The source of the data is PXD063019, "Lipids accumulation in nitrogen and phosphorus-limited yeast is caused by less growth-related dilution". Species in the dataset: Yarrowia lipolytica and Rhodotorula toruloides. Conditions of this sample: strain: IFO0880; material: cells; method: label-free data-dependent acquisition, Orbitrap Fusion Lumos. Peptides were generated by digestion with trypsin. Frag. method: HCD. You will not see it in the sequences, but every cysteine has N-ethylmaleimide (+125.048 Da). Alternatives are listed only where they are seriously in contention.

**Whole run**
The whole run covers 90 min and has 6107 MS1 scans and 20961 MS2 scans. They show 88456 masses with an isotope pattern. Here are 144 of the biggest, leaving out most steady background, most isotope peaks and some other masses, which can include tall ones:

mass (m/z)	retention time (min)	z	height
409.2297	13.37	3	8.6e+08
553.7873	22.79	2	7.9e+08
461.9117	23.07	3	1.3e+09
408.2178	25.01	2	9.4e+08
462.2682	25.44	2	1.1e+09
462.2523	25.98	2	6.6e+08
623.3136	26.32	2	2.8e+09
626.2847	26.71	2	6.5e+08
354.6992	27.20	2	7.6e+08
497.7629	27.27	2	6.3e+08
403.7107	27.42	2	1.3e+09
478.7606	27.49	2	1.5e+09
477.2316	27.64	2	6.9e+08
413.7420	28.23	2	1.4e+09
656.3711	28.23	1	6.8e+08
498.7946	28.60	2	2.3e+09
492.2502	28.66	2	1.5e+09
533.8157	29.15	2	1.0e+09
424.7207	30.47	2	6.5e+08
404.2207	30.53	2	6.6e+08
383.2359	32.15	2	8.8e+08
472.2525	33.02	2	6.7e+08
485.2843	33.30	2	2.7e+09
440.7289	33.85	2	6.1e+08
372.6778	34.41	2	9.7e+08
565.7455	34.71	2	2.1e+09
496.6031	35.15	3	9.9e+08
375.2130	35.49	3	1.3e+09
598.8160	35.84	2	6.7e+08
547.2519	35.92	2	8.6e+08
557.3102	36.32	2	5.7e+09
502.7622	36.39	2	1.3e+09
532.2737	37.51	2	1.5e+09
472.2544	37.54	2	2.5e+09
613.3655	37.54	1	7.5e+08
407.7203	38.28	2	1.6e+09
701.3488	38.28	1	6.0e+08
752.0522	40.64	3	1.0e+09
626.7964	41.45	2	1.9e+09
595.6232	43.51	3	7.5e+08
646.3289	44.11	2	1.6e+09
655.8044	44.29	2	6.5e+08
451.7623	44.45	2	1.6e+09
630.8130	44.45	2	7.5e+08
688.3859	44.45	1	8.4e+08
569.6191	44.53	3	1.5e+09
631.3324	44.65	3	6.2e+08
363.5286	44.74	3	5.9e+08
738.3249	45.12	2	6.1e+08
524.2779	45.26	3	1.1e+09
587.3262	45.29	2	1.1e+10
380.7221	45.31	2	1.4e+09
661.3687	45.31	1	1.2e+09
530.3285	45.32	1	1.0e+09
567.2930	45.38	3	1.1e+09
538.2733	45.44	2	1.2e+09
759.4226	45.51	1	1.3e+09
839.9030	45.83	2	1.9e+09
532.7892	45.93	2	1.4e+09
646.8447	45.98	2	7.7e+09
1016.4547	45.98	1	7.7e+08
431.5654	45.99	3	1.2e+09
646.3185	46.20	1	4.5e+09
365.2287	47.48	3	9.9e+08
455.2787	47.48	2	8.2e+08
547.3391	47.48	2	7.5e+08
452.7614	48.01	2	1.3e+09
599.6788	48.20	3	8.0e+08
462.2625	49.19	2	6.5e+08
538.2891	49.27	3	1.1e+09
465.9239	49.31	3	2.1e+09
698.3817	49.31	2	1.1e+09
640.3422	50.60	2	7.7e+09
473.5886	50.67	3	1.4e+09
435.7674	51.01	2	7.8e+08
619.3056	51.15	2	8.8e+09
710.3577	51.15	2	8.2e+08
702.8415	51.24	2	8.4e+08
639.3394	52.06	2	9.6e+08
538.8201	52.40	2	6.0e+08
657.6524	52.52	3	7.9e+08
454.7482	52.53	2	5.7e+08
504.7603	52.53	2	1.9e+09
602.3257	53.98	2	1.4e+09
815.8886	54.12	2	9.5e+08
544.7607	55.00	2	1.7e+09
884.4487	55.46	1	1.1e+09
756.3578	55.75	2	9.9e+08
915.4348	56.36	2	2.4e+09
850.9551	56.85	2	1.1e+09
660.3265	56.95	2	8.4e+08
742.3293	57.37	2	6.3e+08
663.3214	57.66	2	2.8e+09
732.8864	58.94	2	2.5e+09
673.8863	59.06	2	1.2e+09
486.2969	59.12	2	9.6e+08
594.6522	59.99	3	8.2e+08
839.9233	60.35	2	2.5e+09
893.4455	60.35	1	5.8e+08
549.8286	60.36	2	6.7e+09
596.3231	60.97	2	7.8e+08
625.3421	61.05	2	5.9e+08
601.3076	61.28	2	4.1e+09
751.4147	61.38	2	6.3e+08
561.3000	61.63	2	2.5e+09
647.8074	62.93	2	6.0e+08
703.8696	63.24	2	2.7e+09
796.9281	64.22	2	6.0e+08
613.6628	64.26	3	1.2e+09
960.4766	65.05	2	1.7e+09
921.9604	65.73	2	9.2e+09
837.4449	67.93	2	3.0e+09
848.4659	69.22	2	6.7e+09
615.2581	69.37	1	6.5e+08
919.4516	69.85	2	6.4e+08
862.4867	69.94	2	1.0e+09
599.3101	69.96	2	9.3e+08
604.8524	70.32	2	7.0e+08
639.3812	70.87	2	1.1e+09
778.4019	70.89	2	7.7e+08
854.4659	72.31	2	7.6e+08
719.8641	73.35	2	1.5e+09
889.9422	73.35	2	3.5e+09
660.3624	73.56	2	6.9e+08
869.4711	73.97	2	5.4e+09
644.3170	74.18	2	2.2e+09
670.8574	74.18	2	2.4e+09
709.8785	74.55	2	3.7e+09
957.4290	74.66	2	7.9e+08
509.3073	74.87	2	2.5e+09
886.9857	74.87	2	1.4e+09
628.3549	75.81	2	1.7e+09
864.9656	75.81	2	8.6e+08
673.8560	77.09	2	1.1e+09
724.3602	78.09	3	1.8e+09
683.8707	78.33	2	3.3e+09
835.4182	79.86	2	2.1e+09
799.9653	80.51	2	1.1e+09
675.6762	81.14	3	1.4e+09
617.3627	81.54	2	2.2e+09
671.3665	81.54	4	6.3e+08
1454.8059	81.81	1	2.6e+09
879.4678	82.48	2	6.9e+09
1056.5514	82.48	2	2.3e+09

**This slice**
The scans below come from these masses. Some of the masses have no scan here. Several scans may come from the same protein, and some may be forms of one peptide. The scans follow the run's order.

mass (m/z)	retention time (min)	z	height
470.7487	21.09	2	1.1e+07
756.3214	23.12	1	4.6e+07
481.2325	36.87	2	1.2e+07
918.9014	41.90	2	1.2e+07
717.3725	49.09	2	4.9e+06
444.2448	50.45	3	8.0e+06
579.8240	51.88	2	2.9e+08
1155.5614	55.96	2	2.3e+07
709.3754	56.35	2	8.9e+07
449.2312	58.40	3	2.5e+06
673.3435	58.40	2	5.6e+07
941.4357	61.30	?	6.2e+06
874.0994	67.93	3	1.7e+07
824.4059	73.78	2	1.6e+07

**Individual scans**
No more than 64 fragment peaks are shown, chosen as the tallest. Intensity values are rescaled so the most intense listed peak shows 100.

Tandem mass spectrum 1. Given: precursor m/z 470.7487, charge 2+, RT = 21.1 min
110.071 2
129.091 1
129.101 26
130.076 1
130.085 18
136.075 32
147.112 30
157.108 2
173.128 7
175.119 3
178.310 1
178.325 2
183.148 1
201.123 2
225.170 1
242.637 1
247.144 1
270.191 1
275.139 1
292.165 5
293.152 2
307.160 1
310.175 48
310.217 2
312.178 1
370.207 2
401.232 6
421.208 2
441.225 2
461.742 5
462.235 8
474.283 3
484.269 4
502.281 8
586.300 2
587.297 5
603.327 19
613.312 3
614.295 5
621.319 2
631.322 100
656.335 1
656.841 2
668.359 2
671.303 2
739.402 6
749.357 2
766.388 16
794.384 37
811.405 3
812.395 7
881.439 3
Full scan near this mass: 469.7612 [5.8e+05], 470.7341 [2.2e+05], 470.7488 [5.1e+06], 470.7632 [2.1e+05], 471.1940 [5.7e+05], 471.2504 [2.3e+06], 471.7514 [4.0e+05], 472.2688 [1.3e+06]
Ion assignments: 147.112 is y1 | 310.175 is y2 | 671.303 is y5 | 270.191 is b2 | 401.232 is b3 | 502.281 is b4 | 631.322 is b5 | 794.384 is b6 | 129.101 is y1-H2O | 130.085 is y1-NH3 | 292.165 is y2-H2O | 293.152 is y2-NH3 | 421.208 is y3-H2O | 484.269 is b4-H2O | 242.637 is b4-H2O²⁺ | 613.312 is b5-H2O | 614.295 is b5-NH3 | 307.160 is b5-H2O²⁺ | 474.283 is a4 | 603.327 is a5 | 766.388 is a6 | 461.742 is p-H2O²⁺ | 462.235 is p-NH3²⁺ | 136.075 is imm Y
Possible identities:
* RLMTEYK, 99%

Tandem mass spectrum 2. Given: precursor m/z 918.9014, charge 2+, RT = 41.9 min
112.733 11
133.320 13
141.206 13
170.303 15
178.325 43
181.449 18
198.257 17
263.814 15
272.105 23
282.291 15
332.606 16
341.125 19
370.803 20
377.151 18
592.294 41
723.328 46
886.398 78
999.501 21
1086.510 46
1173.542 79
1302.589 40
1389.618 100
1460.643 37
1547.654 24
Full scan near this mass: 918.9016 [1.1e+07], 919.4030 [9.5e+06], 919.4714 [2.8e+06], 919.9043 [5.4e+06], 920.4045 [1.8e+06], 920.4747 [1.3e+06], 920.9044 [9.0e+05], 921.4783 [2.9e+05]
Ion assignments: 592.294 is y5 | 723.328 is y6 | 886.398 is y7 | 1086.510 is y9 | 1173.542 is y10 | 1302.589 is y11 | 1389.618 is y12 | 1460.643 is y13 | 377.151 is b4 | 272.105 is b3-H2O
Possible identities:
* MSASASESSIYMTDTQK, 99%

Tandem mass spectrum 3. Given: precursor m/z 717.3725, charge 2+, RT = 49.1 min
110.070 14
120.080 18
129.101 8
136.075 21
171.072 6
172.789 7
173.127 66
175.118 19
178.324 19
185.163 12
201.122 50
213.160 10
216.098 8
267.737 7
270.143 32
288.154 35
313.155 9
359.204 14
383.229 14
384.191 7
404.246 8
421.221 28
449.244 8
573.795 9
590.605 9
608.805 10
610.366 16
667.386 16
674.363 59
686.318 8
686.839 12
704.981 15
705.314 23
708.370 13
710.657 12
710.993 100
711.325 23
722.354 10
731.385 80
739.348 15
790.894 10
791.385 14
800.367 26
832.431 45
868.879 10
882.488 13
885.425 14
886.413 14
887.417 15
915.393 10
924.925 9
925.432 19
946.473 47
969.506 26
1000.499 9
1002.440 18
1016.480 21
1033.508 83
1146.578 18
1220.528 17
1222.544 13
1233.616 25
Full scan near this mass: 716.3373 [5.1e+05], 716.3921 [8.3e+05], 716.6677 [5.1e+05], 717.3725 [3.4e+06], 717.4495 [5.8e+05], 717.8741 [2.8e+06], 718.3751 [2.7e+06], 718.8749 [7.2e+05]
Ion assignments: 175.118 is y1 | 421.221 is y3 | 674.363 is y6 | 731.385 is y7 | 832.431 is y8 | 946.473 is y9 | 1033.508 is y10 | 1146.578 is y11 | 573.795 is y11²⁺ | 1233.616 is y12 | 201.122 is b2 | 288.154 is b3 | 610.366 is y6-CH4SO | 667.386 is y7-CH4SO | 969.506 is y10-CH4SO | 1016.480 is y10-NH3 | 608.805 is y12-NH3²⁺ | 270.143 is b3-H2O | 383.229 is b4-H2O | 173.127 is a2 | 708.370 is p-H2O²⁺ | 216.098 is NT internal
Possible identities:
* SISLSNTGPGVM[Oxidation]VR, 95%

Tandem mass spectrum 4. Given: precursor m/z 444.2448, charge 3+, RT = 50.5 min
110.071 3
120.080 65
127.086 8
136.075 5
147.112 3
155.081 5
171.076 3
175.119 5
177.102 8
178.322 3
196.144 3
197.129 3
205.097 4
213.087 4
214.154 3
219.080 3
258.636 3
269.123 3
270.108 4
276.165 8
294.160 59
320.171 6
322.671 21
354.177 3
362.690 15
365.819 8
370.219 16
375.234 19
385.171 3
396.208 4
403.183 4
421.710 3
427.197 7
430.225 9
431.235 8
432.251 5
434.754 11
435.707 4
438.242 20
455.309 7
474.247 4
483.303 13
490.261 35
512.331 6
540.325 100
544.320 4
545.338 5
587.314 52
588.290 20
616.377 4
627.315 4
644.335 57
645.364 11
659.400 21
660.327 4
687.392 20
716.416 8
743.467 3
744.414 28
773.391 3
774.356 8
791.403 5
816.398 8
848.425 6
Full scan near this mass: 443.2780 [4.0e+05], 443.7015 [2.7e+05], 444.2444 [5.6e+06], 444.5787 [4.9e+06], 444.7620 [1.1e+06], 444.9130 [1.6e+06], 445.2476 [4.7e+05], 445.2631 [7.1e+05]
Ion assignments: 175.119 is y1 | 276.165 is y2 | 375.234 is y3 | 490.261 is y4 | 587.314 is y5 | 294.160 is y5²⁺ | 644.335 is y6 | 322.671 is y6²⁺ | 791.403 is y7 | 396.208 is y7²⁺ | 848.425 is y8 | 370.219 is b4 | 483.303 is b5 | 540.325 is b6 | 687.392 is b7 | 744.414 is b8 | 627.315 is y6-NH3 | 773.391 is y7-H2O | 177.102 is b4-NH3²⁺ | 455.309 is a5 | 512.331 is a6 | 659.400 is a7 | 716.416 is a8 | 438.242 is p-H2O³⁺ | 127.086 is GP-CO internal | 155.081 is GP internal | 205.097 is GF internal | 213.087 is PD internal | 270.108 is GPD internal | 120.080 is imm F
Possible identities:
* RGVGLGFGPDVTR, 99%

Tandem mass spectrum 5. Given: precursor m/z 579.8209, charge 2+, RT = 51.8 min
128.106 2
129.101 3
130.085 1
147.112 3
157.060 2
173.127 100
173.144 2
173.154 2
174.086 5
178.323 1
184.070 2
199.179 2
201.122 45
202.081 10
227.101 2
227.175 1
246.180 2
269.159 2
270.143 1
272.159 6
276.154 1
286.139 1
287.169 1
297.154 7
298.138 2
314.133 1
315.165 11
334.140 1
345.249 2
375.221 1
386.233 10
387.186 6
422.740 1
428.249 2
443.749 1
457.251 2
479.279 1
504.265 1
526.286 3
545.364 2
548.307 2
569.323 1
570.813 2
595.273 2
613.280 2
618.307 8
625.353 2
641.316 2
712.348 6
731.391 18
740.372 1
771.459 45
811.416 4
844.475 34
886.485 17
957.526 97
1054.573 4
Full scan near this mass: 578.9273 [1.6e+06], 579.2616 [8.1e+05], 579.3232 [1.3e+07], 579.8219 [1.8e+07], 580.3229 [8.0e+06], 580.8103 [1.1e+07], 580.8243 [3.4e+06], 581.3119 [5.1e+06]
Ion assignments: 147.112 is y1 | 276.154 is y2 | 375.221 is y3 | 504.265 is y4 | 618.307 is y5 | 731.391 is y6 | 844.475 is y7 | 422.740 is y7²⁺ | 479.279 is y8²⁺ | 202.081 is b2 | 315.165 is b3 | 428.249 is b4 | 129.101 is y1-H2O | 130.085 is y1-NH3 | 184.070 is b2-H2O | 297.154 is b3-H2O | 298.138 is b3-NH3 | 174.086 is a2 | 287.169 is a3 | 570.813 is p-H2O²⁺
Possible identities:
* NSILLNEVEK, 99%
Another precursor seems to contribute: TVADPESLVVK (2+), giving 201.122 is b2 | 246.180 is y2 | 272.159 is b3 | 345.249 is y3 | 387.186 is b4 | 545.364 is y5 | 613.280 is b6 | 771.459 is y7 | 886.485 is y8 | 957.526 is y9

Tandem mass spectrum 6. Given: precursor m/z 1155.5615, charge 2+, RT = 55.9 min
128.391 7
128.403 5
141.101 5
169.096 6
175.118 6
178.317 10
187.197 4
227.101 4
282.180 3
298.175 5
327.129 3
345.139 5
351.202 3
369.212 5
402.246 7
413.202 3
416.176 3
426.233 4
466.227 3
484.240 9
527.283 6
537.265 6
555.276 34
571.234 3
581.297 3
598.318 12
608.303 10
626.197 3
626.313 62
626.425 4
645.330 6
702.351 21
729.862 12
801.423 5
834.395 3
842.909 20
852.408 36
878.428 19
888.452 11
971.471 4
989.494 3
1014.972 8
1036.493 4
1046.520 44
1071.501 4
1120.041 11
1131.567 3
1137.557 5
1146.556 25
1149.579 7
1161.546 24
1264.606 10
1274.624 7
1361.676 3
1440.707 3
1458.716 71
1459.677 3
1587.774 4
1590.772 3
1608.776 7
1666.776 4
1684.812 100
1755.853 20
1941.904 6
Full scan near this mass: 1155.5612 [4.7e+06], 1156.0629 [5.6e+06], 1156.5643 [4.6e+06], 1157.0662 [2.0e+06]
Ion assignments: 175.118 is y1 | 402.246 is y4 | 645.330 is y7 | 702.351 is y8 | 801.423 is y9 | 888.452 is y10 | 989.494 is y11 | 1046.520 is y12 | 1161.546 is y13 | 1274.624 is y14 | 1361.676 is y15 | 1458.716 is y16 | 729.862 is y16²⁺ | 1587.774 is y17 | 1684.812 is y18 | 842.909 is y18²⁺ | 1755.853 is y19 | 878.428 is y19²⁺ | 1941.904 is y21 | 971.471 is y21²⁺ | 1014.972 is y22²⁺ | 1120.041 is y24²⁺ | 169.096 is b2 | 282.180 is b3 | 369.212 is b4 | 426.233 is b5 | 555.276 is b6 | 626.313 is b7 | 852.408 is b9 | 1036.493 is b11 | 1149.579 is b12 | 1264.606 is b13 | 1608.776 is b17 | 1440.707 is y16-H2O | 351.202 is b4-H2O | 537.265 is b6-H2O | 608.303 is b7-H2O | 834.395 is b9-H2O | 1131.567 is b12-H2O | 1590.772 is b17-H2O | 141.101 is a2 | 527.283 is a6 | 598.318 is a7 | 1146.556 is p-H2O²⁺ | 227.101 is PE internal | 298.175 is PLS internal | 345.139 is SGEA internal | 413.202 is PSID internal | 484.240 is PLSGE internal
Possible identities:
* APLSGEAPEPSIDGTSVGGGEGGIR, 99%

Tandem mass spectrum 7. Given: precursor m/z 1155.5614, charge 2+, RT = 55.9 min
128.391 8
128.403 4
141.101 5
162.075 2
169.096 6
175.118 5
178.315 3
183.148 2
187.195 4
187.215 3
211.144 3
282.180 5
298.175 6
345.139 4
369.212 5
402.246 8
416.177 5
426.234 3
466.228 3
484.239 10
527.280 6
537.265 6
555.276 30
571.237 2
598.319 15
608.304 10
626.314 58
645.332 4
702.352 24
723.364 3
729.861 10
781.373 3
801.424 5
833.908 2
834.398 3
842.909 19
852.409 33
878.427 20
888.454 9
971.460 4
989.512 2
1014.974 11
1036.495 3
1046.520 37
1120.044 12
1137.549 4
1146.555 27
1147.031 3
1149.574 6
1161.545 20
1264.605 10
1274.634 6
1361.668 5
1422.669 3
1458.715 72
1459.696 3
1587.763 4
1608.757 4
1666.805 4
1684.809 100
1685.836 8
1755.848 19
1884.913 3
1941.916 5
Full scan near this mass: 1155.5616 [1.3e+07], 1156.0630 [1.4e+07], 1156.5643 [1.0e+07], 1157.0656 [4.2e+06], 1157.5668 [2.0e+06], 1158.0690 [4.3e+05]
The same precursor as scan 6 and at about the same time. The peaks in common include that scan's y18, y18²⁺, y19, y19²⁺, y21, y21²⁺, y22²⁺ and y24²⁺.
Ion assignments: 175.118 is y1 | 402.246 is y4 | 645.332 is y7 | 702.352 is y8 | 801.424 is y9 | 888.454 is y10 | 1046.520 is y12 | 1161.545 is y13 | 1274.634 is y14 | 1361.668 is y15 | 1458.715 is y16 | 729.861 is y16²⁺ | 1587.763 is y17 | 1684.809 is y18 | 842.909 is y18²⁺ | 1755.848 is y19 | 878.427 is y19²⁺ | 1941.916 is y21 | 971.460 is y21²⁺ | 1014.974 is y22²⁺ | 1120.044 is y24²⁺ | 169.096 is b2 | 282.180 is b3 | 369.212 is b4 | 426.234 is b5 | 555.276 is b6 | 626.314 is b7 | 723.364 is b8 | 852.409 is b9 | 1036.495 is b11 | 1149.574 is b12 | 1264.605 is b13 | 1422.669 is b15 | 1608.757 is b17 | 1666.805 is y18-H2O | 833.908 is y18-H2O²⁺ | 537.265 is b6-H2O | 608.304 is b7-H2O | 834.398 is b9-H2O | 141.101 is a2 | 527.280 is a6 | 598.319 is a7 | 1146.555 is p-H2O²⁺ | 183.148 is PL-CO internal | 211.144 is PL internal | 298.175 is PLS internal | 345.139 is SGEA internal | 484.239 is PLSGE internal
Possible identities:
* APLSGEAPEPSIDGTSVGGGEGGIR, 99%

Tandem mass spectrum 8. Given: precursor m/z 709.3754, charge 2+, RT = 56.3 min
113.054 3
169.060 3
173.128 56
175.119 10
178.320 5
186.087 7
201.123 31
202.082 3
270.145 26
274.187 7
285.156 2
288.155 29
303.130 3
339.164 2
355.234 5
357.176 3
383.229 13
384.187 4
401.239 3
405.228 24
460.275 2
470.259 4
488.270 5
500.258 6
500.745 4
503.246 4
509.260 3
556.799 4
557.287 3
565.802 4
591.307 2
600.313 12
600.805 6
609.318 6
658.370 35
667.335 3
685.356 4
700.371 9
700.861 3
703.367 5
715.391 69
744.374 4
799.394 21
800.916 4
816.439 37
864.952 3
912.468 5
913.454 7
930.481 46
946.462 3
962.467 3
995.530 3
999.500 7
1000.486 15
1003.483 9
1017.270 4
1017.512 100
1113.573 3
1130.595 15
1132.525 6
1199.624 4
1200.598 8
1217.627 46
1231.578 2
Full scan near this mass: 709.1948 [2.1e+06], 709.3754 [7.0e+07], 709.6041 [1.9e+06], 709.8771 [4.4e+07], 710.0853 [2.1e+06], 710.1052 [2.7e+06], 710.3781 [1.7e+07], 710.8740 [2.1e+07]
Compared with scan 3, the neutral mass is about 15.99 Da lighter. Shared peaks include that scan's b2, b3 and y1. Moved by the same mass: that scan's y3 to 405.228, y6 to 658.370, y7 to 715.391, y8 to 816.439, y9 to 930.481.
Ion assignments: 175.119 is y1 | 274.187 is y2 | 405.228 is y3 | 658.370 is y6 | 715.391 is y7 | 816.439 is y8 | 930.481 is y9 | 1017.512 is y10 | 509.260 is y10²⁺ | 1130.595 is y11 | 565.802 is y11²⁺ | 1217.627 is y12 | 609.318 is y12²⁺ | 201.123 is b2 | 288.155 is b3 | 401.239 is b4 | 488.270 is b5 | 703.367 is b7 | 912.468 is y9-H2O | 913.454 is y9-NH3 | 999.500 is y10-H2O | 1000.486 is y10-NH3 | 500.258 is y10-H2O²⁺ | 500.745 is y10-NH3²⁺ | 1113.573 is y11-NH3 | 556.799 is y11-H2O²⁺ | 557.287 is y11-NH3²⁺ | 1199.624 is y12-H2O | 1200.598 is y12-NH3 | 600.313 is y12-H2O²⁺ | 600.805 is y12-NH3²⁺ | 270.145 is b3-H2O | 383.229 is b4-H2O | 470.259 is b5-H2O | 685.356 is b7-H2O | 173.128 is a2 | 460.275 is a5 | 700.371 is p-H2O²⁺ | 700.861 is p-NH3²⁺ | 202.082 is SN internal | 303.130 is SNT internal
Possible identities:
* SISLSNTGPGVMVR, 99%

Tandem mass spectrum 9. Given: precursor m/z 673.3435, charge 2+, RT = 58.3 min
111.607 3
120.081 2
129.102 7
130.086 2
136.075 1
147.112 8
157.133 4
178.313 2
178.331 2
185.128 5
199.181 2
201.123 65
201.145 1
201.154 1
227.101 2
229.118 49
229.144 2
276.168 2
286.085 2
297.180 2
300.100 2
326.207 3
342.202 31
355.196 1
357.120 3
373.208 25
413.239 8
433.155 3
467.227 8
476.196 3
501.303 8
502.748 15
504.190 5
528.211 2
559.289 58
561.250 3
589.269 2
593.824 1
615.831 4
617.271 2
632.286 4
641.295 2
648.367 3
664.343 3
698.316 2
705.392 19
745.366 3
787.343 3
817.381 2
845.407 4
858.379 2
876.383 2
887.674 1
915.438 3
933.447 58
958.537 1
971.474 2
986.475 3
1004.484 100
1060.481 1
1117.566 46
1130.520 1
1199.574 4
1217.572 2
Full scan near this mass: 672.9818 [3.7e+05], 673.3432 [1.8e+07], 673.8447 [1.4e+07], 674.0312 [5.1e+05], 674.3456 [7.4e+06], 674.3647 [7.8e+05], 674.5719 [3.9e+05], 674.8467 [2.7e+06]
Ion assignments: 147.112 is y1 | 373.208 is y3 | 501.303 is y4 | 648.367 is y5 | 705.392 is y6 | 933.447 is y7 | 467.227 is y7²⁺ | 1004.484 is y8 | 502.748 is y8²⁺ | 1117.566 is y9 | 559.289 is y9²⁺ | 615.831 is y10²⁺ | 229.118 is b2 | 342.202 is b3 | 413.239 is b4 | 641.295 is b5 | 698.316 is b6 | 1199.574 is b10 | 129.102 is y1-H2O | 130.086 is y1-NH3 | 355.196 is y3-H2O | 915.438 is y7-H2O | 986.475 is y8-H2O | 201.123 is a2 | 664.343 is p-H2O²⁺ | 157.133 is IA-CO internal | 185.128 is IA internal | 227.101 is PE internal | 276.168 is FK internal | 286.085 is CG internal | 300.100 is AC internal | 357.120 is ACG internal | 433.155 is CGF internal | 504.190 is ACGF internal | 561.250 is CGFK internal | 120.081 is imm F
Possible identities:
* DIIACGFKPEK, 99%

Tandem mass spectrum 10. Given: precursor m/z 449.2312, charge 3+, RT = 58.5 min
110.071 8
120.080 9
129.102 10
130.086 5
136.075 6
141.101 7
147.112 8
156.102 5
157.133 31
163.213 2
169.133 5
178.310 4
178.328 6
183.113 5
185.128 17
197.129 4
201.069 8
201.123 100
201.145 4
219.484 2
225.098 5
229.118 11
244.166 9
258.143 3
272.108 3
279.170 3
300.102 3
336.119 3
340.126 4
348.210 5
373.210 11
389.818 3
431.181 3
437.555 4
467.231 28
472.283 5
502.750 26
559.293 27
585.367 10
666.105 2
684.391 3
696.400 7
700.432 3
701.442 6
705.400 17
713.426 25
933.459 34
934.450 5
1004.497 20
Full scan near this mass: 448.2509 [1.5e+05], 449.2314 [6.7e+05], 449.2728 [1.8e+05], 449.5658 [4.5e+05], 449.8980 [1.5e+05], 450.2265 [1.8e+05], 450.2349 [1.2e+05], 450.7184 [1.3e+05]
The same neutral mass as scan 9, in a different charge state and at about the same time. Recurring here: that scan's y1, y3, y6, y7, y7²⁺, y8, y8²⁺ and y9²⁺.
Ion assignments: 147.112 is y1 | 373.210 is y3 | 705.400 is y6 | 933.459 is y7 | 467.231 is y7²⁺ | 1004.497 is y8 | 502.750 is y8²⁺ | 559.293 is y9²⁺ | 229.118 is b2 | 129.102 is y1-H2O | 130.086 is y1-NH3 | 258.143 is y2-H2O | 201.123 is a2 | 157.133 is IA-CO internal | 185.128 is IA internal | 272.108 is AC-CO internal | 300.102 is AC internal | 120.080 is imm F
Possible identities:
* DIIACGFKPEK, 99%

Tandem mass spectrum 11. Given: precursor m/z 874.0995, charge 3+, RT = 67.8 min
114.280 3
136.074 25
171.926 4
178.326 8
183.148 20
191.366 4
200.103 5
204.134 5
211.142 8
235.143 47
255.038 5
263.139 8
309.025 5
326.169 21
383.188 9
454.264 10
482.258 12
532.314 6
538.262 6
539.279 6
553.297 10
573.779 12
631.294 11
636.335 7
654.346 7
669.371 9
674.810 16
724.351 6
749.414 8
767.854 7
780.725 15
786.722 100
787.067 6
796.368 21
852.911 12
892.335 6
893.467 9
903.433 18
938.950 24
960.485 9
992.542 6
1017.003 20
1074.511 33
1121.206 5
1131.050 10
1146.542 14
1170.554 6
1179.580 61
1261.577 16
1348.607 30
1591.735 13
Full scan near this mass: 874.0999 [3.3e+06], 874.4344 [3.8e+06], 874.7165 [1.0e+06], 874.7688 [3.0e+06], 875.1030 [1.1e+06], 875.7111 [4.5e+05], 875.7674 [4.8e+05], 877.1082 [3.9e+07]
Ion assignments: 204.134 is y2 | 532.314 is y5 | 669.371 is y6 | 960.485 is y8 | 538.262 is y9²⁺ | 1146.542 is y10 | 573.779 is y10²⁺ | 1261.577 is y11 | 631.294 is y11²⁺ | 1348.607 is y12 | 674.810 is y12²⁺ | 724.351 is y13²⁺ | 767.854 is y14²⁺ | 1591.735 is y15 | 796.368 is y15²⁺ | 852.911 is y16²⁺ | 903.433 is y17²⁺ | 938.950 is y18²⁺ | 1017.003 is y20²⁺ | 1074.511 is y21²⁺ | 1131.050 is y22²⁺ | 1179.580 is y23²⁺ | 786.722 is y23³⁺ | 263.139 is b2 | 235.143 is a2 | 183.148 is PL-CO internal | 211.142 is PL internal | 326.169 is PLD internal | 383.188 is PLDG internal | 482.258 is PLDGV internal | 553.297 is PLDGVA internal | 136.074 is imm Y
Possible identities:
* YVPLDGVATIGSVSN[Deamidated]ADYQHTNLGK, 99%

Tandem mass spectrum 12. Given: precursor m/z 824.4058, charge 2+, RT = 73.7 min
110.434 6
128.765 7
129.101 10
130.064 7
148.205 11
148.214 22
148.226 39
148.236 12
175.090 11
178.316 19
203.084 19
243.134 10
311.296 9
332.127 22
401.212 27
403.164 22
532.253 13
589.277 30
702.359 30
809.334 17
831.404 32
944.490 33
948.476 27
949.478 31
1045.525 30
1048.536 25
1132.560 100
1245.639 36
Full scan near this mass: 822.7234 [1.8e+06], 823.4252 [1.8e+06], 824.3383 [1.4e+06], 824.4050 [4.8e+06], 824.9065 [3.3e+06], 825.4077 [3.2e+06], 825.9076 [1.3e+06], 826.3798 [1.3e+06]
Ion assignments: 401.212 is y3 | 532.253 is y4 | 589.277 is y5 | 702.359 is y6 | 831.404 is y7 | 944.490 is y8 | 1045.525 is y9 | 1132.560 is y10 | 1245.639 is y11 | 203.084 is b2 | 332.127 is b3 | 403.164 is b4 | 175.090 is a2 | 243.134 is LE internal
Possible identities:
* MAEALSTLELGMPER, 99%

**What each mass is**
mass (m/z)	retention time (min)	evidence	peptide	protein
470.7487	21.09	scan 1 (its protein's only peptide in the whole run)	RLMTEYK	E2 ubiquitin-conjugating enzyme (A0A511KEB2) (rests on one peptide)
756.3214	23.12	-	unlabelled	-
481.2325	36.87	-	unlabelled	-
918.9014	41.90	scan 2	MSASASESSIYMTDTQK	Tryptophan--tRNA ligase, cytoplasmic (A0A061BDP6)
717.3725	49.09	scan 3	SISLSNTGPGVM[Oxidation]VR	Large ribosomal subunit protein uL2m (A0A0K3CFA8)
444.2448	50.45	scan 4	RGVGLGFGPDVTR	Serine/threonine-protein phosphatase (A0A0K3CIF2)
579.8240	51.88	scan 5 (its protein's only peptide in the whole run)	NSILLNEVEK	polynucleotide adenylyltransferase (A0A0K3CM36) (rests on one peptide)
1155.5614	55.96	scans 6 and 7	APLSGEAPEPSIDGTSVGGGEGGIR	Serine/threonine-protein phosphatase (A0A0K3CIF2)
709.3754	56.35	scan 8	SISLSNTGPGVMVR	Large ribosomal subunit protein uL2m (A0A0K3CFA8)
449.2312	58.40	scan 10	DIIACGFKPEK	Tryptophan--tRNA ligase, cytoplasmic (A0A061BDP6)
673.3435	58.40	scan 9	DIIACGFKPEK	Tryptophan--tRNA ligase, cytoplasmic (A0A061BDP6)
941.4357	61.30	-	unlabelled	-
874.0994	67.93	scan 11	YVPLDGVATIGSVSN[Deamidated]ADYQHTNLGK	Large ribosomal subunit protein uL2m (A0A0K3CFA8)
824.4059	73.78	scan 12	MAEALSTLELGMPER	Tryptophan--tRNA ligase, cytoplasmic (A0A061BDP6)

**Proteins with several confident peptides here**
- Scans 2, 9, 10 and 12: 3 peptides of Tryptophan--tRNA ligase, cytoplasmic (RHTO0S_10e04874g, A0A061BDP6). These scans cover residues 82-96, 290-300 and 417-433 of its 564 residues.
- Scans 3, 8 and 11: 2 peptides of Large ribosomal subunit protein uL2m (FGENESH: predicted gene_8.105, A0A0K3CFA8). These scans cover residues 261-274 and 304-328 of its 407 residues.
- Scans 4, 6 and 7: 2 peptides of Serine/threonine-protein phosphatase (FGENESH: predicted gene_8.454, A0A0K3CIF2). These scans cover residues 34-58 and 473-485 of its 571 residues.